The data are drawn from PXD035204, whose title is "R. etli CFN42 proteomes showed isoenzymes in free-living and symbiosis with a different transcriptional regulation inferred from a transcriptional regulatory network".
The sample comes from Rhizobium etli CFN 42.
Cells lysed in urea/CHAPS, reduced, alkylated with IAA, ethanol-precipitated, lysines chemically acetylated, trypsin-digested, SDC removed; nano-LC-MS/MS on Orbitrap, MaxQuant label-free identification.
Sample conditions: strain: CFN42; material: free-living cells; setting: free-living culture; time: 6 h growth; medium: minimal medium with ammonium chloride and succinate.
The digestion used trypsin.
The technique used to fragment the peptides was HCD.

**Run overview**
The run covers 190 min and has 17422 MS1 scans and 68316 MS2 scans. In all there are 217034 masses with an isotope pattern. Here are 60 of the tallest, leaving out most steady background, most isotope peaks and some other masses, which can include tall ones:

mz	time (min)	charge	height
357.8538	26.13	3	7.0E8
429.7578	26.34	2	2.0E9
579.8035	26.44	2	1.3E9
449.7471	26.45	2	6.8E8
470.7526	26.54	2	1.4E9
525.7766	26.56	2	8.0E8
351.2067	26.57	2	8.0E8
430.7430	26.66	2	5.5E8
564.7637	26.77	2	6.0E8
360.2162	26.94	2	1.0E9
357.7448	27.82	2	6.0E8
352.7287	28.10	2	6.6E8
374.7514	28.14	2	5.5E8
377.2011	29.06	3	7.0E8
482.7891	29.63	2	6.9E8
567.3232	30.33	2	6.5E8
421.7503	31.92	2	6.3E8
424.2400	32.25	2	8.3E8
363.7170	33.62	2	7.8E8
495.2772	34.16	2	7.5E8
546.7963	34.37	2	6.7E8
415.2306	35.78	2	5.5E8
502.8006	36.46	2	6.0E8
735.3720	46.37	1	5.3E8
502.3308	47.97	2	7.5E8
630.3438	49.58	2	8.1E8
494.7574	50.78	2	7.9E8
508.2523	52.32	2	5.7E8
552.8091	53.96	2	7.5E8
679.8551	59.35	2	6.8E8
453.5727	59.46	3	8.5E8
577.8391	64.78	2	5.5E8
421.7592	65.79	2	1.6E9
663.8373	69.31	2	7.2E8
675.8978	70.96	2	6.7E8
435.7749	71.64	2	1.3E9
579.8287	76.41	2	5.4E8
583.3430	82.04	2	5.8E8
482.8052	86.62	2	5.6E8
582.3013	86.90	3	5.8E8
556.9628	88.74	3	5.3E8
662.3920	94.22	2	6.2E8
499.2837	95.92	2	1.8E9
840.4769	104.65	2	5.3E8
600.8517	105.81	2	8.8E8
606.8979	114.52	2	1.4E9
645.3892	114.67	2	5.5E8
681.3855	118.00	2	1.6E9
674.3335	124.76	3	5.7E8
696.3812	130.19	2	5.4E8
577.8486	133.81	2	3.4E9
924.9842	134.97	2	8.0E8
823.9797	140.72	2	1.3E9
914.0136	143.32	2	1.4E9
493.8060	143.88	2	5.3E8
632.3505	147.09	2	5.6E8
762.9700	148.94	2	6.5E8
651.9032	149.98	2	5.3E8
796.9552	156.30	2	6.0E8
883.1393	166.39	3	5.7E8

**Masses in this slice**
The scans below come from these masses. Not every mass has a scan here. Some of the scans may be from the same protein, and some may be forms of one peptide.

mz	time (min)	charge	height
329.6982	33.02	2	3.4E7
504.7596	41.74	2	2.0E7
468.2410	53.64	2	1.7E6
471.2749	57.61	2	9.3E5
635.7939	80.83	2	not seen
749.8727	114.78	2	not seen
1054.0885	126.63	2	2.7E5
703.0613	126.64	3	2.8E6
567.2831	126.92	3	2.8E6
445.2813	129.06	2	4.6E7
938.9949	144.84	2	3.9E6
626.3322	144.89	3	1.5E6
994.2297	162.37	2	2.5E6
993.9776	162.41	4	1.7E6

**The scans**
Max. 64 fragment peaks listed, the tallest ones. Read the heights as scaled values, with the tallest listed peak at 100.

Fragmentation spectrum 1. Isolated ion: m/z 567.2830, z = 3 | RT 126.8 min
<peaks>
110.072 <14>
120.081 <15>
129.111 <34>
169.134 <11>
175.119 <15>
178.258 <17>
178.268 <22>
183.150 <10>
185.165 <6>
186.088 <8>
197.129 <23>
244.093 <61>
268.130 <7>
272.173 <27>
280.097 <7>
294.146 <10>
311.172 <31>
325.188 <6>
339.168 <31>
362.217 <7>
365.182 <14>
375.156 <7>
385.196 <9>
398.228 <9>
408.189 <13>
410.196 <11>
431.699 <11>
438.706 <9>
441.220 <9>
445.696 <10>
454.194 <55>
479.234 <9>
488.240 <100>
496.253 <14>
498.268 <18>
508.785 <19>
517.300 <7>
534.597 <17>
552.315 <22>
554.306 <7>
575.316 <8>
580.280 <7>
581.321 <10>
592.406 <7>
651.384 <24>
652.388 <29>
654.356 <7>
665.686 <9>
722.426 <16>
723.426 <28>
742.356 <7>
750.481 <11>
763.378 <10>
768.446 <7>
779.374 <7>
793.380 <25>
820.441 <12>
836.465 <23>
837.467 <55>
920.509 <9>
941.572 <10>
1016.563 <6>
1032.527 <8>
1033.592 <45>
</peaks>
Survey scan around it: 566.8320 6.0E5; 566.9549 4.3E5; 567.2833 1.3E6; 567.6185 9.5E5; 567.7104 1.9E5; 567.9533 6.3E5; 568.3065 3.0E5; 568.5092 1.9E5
Candidates, best first:
#1 IGMDLHDQ[Deamidated]TLADLTR (outside chance)
#2 IGMDLHDQTLADLTR as its M+1 isotope (outside chance)
The 1 Da shift has two readings: isotope or deamidation.
Assigned peaks (best match): 110.072 is immonium H; 175.119 is y1+; 575.316 is y5+; 763.378 is b14++

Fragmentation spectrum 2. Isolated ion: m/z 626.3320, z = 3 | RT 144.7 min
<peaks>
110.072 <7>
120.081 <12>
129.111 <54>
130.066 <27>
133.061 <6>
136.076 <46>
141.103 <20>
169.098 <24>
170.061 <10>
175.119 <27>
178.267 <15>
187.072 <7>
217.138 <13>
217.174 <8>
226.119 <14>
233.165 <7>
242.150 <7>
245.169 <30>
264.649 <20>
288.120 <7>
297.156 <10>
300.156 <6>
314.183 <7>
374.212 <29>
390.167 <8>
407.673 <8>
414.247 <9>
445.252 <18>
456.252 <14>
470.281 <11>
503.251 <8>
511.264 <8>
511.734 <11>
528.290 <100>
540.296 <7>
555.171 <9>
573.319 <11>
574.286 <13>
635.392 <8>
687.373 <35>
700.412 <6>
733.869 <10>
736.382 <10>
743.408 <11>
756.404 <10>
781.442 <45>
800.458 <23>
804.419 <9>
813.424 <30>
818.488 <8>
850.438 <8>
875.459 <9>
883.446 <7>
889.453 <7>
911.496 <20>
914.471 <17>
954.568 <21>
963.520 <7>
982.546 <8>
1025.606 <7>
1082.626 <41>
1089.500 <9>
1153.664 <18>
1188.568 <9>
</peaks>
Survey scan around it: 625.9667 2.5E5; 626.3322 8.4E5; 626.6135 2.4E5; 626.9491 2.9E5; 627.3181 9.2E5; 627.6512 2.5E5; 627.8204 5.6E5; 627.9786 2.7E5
Candidates, best first:
#1 IPEYIAIYTGEVPQQR (secure)
Assigned peaks: 136.076 is immonium Y; 175.119 is y1+; 264.649 is y4++; 288.120 is int(TGE); 314.183 is y5++; 390.167 is int(PEY); 503.251 is b4+; 511.264 is y4-NH3+; 528.290 is y4+; 574.286 is int(PEYIA); 687.373 is b6+; 756.404 is y6+; 800.458 is b7+; 813.424 is y7+; 914.471 is y8+; 963.520 is b8+

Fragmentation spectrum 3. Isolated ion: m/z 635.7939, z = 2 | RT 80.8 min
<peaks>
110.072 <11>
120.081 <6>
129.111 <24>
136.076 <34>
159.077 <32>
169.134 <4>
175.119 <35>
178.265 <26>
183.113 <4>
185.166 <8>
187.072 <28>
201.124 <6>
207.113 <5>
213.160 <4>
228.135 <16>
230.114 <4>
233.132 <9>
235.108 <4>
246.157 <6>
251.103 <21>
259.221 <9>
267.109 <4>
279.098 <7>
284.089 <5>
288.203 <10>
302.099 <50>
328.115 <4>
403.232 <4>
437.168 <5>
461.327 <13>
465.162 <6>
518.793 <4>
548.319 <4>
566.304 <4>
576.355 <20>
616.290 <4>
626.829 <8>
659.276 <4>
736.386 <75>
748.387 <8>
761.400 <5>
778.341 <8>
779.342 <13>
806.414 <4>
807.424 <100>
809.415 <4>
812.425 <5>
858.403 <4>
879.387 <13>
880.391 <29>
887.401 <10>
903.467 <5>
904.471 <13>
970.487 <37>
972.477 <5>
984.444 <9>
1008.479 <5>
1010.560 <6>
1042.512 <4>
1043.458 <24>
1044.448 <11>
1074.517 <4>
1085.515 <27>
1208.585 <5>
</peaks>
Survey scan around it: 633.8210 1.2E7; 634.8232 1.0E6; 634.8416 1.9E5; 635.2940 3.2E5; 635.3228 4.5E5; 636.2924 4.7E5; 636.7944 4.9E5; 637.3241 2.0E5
Candidates, best first:
#1 AGVYTMEDVER as its M+1 isotope (favoured)
Assigned peaks: 136.076 is immonium Y; 175.119 is y1+; 228.135 is b3+; 403.232 is y3+; 778.341 is y6+; 779.342 is y6+ isotope; 879.387 is y7+; 880.391 is y7+ isotope

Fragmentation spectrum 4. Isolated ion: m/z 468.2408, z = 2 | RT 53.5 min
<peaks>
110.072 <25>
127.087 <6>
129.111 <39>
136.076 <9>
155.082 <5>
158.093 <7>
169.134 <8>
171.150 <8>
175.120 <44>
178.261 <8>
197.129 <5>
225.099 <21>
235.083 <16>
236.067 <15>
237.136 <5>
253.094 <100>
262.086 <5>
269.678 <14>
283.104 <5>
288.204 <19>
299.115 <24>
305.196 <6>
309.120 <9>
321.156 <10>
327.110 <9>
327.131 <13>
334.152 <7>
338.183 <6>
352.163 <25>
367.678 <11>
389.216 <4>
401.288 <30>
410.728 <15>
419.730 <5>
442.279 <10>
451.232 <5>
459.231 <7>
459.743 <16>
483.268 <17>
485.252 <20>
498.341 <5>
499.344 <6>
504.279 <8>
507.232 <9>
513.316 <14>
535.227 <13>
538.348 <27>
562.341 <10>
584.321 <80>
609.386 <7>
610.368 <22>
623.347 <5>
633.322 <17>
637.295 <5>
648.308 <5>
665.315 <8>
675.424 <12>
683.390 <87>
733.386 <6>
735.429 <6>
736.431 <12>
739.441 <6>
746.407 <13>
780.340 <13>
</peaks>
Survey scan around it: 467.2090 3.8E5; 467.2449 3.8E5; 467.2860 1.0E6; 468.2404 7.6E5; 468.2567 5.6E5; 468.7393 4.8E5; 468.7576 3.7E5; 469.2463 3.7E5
Candidates, best first:
#1 DHVVFYR (secure)
Assigned peaks: 110.072 is immonium H; 136.076 is immonium Y; 158.093 is y1-NH3+; 175.120 is y1+; 225.099 is a2+; 235.083 is b2-H2O+; 237.136 is int(HV); 253.094 is b2+; 321.156 is y2-NH3+; 334.152 is b3-H2O+; 338.183 is y2+; 352.163 is b3+; 410.728 is y6++; 451.232 is b4+; 459.231 is precursor-H2O++; 485.252 is y3+; 584.321 is y4+; 683.390 is y5+

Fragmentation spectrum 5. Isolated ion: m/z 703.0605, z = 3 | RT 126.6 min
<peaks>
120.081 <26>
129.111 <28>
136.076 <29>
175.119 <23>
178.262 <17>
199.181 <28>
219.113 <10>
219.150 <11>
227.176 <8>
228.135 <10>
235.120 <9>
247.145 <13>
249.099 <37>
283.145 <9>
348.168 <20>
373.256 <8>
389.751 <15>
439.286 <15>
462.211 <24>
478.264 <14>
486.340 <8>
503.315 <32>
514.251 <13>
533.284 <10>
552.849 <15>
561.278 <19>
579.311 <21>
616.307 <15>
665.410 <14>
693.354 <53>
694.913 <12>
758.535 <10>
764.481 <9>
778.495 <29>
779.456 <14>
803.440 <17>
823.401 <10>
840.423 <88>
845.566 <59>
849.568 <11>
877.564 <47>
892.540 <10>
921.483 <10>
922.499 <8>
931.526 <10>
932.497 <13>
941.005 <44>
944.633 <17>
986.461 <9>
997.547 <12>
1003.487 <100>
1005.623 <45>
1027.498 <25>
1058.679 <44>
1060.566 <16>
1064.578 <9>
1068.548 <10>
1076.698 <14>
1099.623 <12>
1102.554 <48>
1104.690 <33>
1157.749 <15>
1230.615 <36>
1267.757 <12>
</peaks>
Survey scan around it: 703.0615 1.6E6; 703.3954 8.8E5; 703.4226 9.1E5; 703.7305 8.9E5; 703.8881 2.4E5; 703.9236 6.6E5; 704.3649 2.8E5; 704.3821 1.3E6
Candidates, best first:
#1 IIGRPQLVQVYFNTTTTR (secure)
Assigned peaks: 120.081 is immonium F; 136.076 is immonium Y; 175.119 is y1+; 199.181 is a2+; 227.176 is b2+; 228.135 is int(VQ); 389.751 is b7++; 439.286 is b8++; 478.264 is y4+; 503.315 is b9++; 552.849 is b10++; 579.311 is y5+; 665.410 is b6+; 693.354 is y6+; 778.495 is b7+; 823.401 is y7-NH3+; 840.423 is y7+; 849.568 is a8+; 877.564 is b8+; 932.497 is y16-NH3++; 941.005 is y16++; 986.461 is y8-NH3+; 997.547 is y17++; 1003.487 is y8+; 1005.623 is b9+; 1076.698 is a10+; 1102.554 is y9+; 1104.690 is b10+; 1230.615 is y10+; 1267.757 is b11+

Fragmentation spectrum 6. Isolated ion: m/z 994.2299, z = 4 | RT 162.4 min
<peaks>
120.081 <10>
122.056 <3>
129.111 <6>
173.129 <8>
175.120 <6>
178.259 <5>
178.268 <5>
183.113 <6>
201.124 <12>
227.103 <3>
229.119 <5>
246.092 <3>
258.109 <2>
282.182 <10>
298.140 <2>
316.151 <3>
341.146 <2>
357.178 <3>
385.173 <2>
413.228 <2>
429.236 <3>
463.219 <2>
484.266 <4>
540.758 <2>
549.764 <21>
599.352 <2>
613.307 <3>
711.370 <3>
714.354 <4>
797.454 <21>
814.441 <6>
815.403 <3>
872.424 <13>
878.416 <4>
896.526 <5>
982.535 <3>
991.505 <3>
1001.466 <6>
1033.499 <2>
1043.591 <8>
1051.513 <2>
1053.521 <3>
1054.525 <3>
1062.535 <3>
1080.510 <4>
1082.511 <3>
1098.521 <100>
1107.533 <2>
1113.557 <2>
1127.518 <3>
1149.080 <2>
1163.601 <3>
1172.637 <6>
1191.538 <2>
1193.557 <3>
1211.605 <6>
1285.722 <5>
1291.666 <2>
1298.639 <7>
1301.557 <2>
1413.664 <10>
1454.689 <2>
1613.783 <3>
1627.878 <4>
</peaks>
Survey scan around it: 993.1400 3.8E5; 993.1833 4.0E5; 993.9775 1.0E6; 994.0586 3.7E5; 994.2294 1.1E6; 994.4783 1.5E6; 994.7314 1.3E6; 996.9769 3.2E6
Candidates, best first:
#1 VTVEQTAPRPPDWEISDSGFFSLDSLPEGTTEATHR as its M+1 isotope (secure)
Assigned peaks: 120.081 is immonium F; 173.129 is a2+; 175.120 is y1+; 183.113 is b2-H2O+; 201.124 is b2+; 227.103 is int(PE); 229.119 is int(VE); 258.109 is int(EQ); 282.182 is b3-H2O+; 298.140 is int(ISD-H2O); 316.151 is int(ISD); 357.178 is int(VEQ); 385.173 is int(PEGT); 413.228 is y3+; 429.236 is b4+; 463.219 is int(FSLD); 484.266 is y4+; 540.758 is y10-H2O++; 549.764 is y10++; 613.307 is y5+; 711.370 is b7-H2O+; 714.354 is y6+; 815.403 is y7+; 872.424 is y8+; 982.535 is b9+; 1001.466 is y9+; 1033.499 is b19++; 1080.510 is y10-H2O+; 1098.521 is y10+; 1127.518 is y21++; 1211.605 is y11+; 1291.666 is b12+; 1298.639 is y12+; 1413.664 is y13+; 1613.783 is y15+

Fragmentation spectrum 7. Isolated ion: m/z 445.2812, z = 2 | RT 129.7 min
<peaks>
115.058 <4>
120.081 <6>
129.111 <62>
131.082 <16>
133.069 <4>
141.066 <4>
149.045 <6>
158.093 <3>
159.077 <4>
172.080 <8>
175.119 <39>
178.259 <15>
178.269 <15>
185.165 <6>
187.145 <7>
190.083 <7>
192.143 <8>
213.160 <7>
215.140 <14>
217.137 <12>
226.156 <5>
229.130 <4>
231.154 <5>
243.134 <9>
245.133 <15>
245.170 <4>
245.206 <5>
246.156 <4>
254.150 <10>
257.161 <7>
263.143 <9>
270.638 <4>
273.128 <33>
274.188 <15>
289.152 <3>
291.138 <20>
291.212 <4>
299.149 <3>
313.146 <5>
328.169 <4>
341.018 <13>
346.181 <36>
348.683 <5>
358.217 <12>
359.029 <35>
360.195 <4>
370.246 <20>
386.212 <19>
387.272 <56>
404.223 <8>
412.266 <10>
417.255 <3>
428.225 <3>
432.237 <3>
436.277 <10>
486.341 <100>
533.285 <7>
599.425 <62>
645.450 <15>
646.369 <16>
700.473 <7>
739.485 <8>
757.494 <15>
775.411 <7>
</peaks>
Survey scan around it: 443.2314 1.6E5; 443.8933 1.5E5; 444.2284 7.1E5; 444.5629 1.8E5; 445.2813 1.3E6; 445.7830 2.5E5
Candidates, best first: unknown

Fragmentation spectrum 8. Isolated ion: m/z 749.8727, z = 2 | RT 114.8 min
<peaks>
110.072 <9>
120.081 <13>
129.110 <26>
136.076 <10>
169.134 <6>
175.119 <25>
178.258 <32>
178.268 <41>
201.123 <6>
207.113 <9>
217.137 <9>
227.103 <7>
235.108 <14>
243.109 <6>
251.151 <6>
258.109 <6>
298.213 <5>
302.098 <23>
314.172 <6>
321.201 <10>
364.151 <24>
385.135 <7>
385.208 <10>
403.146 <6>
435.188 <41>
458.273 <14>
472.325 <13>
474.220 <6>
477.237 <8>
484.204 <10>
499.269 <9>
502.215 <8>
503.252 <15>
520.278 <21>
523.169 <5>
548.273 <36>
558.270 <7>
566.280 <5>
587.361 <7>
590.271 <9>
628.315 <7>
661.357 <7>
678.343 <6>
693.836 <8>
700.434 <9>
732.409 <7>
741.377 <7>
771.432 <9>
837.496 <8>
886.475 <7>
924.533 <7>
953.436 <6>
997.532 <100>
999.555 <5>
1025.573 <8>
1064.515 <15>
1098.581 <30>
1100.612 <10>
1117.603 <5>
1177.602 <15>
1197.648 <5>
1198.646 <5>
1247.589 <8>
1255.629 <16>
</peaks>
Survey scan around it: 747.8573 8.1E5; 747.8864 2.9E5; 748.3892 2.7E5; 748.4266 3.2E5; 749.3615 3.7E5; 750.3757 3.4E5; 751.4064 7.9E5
Candidates, best first:
#1 N[Deamidated]GEVTPEALEPVSR (probable)
Assigned peaks: 175.119 is y1+; 302.098 is b3+; 314.172 is int(EAL); 458.273 is y4+; 474.220 is a5+; 484.204 is b5-H2O+; 499.269 is y9++; 502.215 is b5+; 771.432 is y7+; 997.532 is y9+; 1098.581 is y10+; 1197.648 is y11+; 1198.646 is y11+ isotope

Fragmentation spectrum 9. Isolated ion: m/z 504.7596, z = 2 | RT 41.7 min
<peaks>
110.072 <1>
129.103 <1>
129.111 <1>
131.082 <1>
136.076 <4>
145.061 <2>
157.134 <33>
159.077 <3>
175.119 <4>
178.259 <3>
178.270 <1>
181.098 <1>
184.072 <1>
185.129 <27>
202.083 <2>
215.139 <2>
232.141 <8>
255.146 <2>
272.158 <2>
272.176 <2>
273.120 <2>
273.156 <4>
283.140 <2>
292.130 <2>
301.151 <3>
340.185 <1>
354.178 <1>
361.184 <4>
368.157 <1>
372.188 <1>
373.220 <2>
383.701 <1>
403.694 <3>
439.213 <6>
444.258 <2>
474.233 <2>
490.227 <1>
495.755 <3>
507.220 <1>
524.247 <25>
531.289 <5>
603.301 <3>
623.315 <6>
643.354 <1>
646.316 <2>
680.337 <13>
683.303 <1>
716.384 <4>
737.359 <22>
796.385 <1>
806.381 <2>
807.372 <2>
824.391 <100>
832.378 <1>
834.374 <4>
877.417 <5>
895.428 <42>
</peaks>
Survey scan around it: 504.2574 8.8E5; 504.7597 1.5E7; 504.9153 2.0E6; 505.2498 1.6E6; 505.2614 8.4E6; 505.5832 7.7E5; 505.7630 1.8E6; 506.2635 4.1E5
Candidates, best first:
#1 IASGGVYEGR (secure)
Assigned peaks: 131.082 is int(AS-CO); 136.076 is immonium Y; 145.061 is int(SG); 157.134 is a2+; 159.077 is int(AS); 175.119 is y1+; 184.072 is int(SGG-H2O); 185.129 is b2+; 202.083 is int(SGG); 232.141 is y2+; 272.158 is b3+; 273.120 is int(ASGG); 301.151 is int(SGGV); 361.184 is y3+; 403.694 is y8-H2O++; 439.213 is y9-H2O++; 495.755 is precursor-H2O++; 507.220 is y4-NH3+; 524.247 is y4+; 623.315 is y5+; 680.337 is y6+; 737.359 is y7+; 806.381 is y8-H2O+; 824.391 is y8+; 877.417 is y9-H2O+; 895.428 is y9+
Looks chimeric with: ITEHTVDADSATPR/3 at m/z 504.92, with 215.139 is b2+; 373.220 is y3+; 444.258 is y4+; 531.289 is y5+; 646.316 is y6+; 796.385 is b7+; 832.378 is y8+

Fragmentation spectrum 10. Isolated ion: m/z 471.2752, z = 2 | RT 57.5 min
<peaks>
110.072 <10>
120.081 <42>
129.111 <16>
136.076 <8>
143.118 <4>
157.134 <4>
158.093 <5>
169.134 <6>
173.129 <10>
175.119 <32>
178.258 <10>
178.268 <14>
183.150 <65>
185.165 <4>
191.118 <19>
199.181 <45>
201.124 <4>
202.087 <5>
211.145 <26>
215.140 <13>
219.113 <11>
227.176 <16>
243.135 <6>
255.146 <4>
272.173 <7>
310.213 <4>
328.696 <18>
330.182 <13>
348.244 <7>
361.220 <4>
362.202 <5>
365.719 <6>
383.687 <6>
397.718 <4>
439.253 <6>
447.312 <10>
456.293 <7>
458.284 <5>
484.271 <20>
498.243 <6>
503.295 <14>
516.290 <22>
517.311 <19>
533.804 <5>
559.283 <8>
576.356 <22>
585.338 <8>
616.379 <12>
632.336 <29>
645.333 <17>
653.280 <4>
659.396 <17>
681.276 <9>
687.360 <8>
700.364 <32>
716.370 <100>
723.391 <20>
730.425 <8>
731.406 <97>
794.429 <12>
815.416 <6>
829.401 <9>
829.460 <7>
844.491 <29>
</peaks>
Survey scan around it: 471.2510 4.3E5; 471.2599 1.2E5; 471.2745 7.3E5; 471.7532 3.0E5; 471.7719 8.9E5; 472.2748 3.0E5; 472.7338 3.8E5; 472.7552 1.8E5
Candidates, best first:
#1 PIVEQSLR (secure)
Assigned peaks: 158.093 is y1-NH3+; 175.119 is y1+; 183.150 is a2+; 211.145 is b2+; 310.213 is b3+; 439.253 is b4+; 503.295 is y4+; 632.336 is y5+; 731.406 is y6+; 844.491 is y7+

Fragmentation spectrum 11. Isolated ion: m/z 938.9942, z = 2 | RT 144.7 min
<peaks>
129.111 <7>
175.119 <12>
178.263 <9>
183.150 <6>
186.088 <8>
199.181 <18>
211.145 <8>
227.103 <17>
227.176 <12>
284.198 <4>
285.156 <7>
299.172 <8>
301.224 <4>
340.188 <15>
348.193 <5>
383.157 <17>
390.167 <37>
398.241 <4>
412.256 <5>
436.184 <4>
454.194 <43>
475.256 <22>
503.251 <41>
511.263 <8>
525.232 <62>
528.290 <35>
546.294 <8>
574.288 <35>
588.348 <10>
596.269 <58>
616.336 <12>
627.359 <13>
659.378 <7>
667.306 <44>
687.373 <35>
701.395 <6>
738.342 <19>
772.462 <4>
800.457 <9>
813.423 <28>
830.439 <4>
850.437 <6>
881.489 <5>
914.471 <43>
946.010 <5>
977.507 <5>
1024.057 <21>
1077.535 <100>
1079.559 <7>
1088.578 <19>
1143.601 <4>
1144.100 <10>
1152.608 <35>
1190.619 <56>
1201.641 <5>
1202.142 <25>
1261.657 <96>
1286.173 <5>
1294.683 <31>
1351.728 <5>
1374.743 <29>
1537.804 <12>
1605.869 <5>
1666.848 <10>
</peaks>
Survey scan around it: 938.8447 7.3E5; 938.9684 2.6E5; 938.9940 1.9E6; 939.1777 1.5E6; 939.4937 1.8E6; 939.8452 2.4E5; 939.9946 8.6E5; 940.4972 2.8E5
The same neutral mass as scan 2, in a different charge state and at about the same time. Recurring here: scan 2's b4+, b6+, b7+, y1+, y4+, y7+ and y8+.
Candidates, best first:
#1 IPEYIAIYTGEVPQQR (secure)
Assigned peaks: 175.119 is y1+; 183.150 is a2+; 211.145 is b2+; 227.103 is int(PE); 340.188 is b3+; 348.193 is int(YIA); 390.167 is int(PEY); 475.256 is a4+; 503.251 is b4+; 511.263 is y4-NH3+; 528.290 is y4+; 574.288 is int(PEYIA); 616.336 is b5+; 627.359 is y5+; 659.378 is a6+; 687.373 is b6+; 772.462 is a7+; 800.457 is b7+; 813.423 is y7+; 914.471 is y8+; 1077.535 is y9+; 1190.619 is y10+; 1261.657 is y11+; 1374.743 is y12+; 1537.804 is y13+; 1666.848 is y14+

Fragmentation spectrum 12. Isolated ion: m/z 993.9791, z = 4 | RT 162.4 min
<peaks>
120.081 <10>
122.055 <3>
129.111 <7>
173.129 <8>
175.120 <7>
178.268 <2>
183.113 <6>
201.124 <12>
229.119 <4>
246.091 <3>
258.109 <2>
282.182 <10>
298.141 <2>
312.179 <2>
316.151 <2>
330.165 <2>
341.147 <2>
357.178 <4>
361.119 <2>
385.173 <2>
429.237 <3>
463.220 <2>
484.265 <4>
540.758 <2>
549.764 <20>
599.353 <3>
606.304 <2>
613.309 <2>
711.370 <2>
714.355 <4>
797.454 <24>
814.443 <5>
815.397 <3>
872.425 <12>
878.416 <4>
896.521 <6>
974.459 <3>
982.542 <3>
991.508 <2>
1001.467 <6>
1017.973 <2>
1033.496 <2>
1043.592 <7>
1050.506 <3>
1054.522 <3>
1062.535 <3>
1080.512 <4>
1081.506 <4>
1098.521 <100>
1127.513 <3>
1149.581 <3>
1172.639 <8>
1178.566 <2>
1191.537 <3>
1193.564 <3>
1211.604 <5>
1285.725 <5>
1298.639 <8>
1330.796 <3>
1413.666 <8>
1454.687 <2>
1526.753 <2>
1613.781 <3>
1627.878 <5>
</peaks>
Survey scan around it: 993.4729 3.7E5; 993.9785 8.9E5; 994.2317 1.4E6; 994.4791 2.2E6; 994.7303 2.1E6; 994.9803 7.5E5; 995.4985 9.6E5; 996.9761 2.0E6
Candidates, best first:
#1 VTVEQTAPRPPDWEISDSGFFSLDSLPEGTTEATHR (secure)
Assigned peaks: 120.081 is immonium F; 173.129 is a2+; 175.120 is y1+; 183.113 is b2-H2O+; 201.124 is b2+; 229.119 is int(VE); 258.109 is int(EQ); 282.182 is b3-H2O+; 298.141 is int(ISD-H2O); 312.179 is y2+; 316.151 is int(ISD); 330.165 is int(TVE); 357.178 is int(VEQ); 385.173 is int(PEGT); 429.237 is b4+; 463.220 is int(FSLD); 484.265 is y4+; 540.758 is y10-H2O++; 549.764 is y10++; 606.304 is y11++; 613.309 is y5+; 711.370 is b7-H2O+; 714.355 is y6+; 815.397 is y7+; 872.425 is y8+; 974.459 is y18-NH3++; 982.542 is b9+; 1001.467 is y9+; 1017.973 is y19-NH3++; 1033.496 is b19++; 1080.512 is y10-H2O+; 1081.506 is y10-H2O+ isotope; 1098.521 is y10+; 1127.513 is y21++; 1211.604 is y11+; 1298.639 is y12+; 1413.666 is y13+; 1526.753 is y14+; 1613.781 is y15+

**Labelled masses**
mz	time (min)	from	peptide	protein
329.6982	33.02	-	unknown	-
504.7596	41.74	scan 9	IASGGVYEGR	Hypothetical conserved protein (Q2KDN0)
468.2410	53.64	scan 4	DHVVFYR	Hydrolase protein, MutT/nudix family (Q2K5Q7)
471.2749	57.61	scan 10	PIVEQSLR	Probable two-component sensor histidine kinase protein (Q2JYG6)
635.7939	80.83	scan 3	AGVYTMEDVER as its M+1 isotope (uncertain)	Probable two-component sensor histidine kinase protein (Q2JYG6), if the peptide is right
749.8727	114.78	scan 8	N[Deamidated]GEVTPEALEPVSR	Probable two-component sensor histidine kinase protein (Q2JYG6)
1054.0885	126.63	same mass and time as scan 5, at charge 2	IIGRPQLVQVYFNTTTTR	Hydrolase protein, MutT/nudix family (Q2K5Q7)
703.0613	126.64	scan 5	IIGRPQLVQVYFNTTTTR	Hydrolase protein, MutT/nudix family (Q2K5Q7)
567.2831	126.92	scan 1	IGMDLHDQ[Deamidated]TLADLTR (only a guess)	Probable two-component sensor histidine kinase protein (Q2JYG6), if the peptide is right
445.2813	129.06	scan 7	unknown	-
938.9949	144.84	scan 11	IPEYIAIYTGEVPQQR	Probable transcriptional regulator protein, TetR family (Q2JYN8)
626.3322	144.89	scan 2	IPEYIAIYTGEVPQQR	Probable transcriptional regulator protein, TetR family (Q2JYN8)
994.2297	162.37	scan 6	VTVEQTAPRPPDWEISDSGFFSLDSLPEGTTEATHR as its M+1 isotope	Hydrolase protein, MutT/nudix family (Q2K5Q7)
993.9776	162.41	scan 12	VTVEQTAPRPPDWEISDSGFFSLDSLPEGTTEATHR	Hydrolase protein, MutT/nudix family (Q2K5Q7)

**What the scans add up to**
- Scans 4, 5, 6 and 12: 3 peptides of Hydrolase protein, MutT/nudix family (RHE_CH03062, Q2K5Q7). These scans cover residues 107-124 and 126-168 of its 183 residues.
- Scans 8 and 10: 2 peptides of Probable two-component sensor histidine kinase protein (RHE_PF00480, Q2JYG6). These scans cover residues 113-120 and 235-248 of its 410 residues. Scans 1 and 3 may belong here too.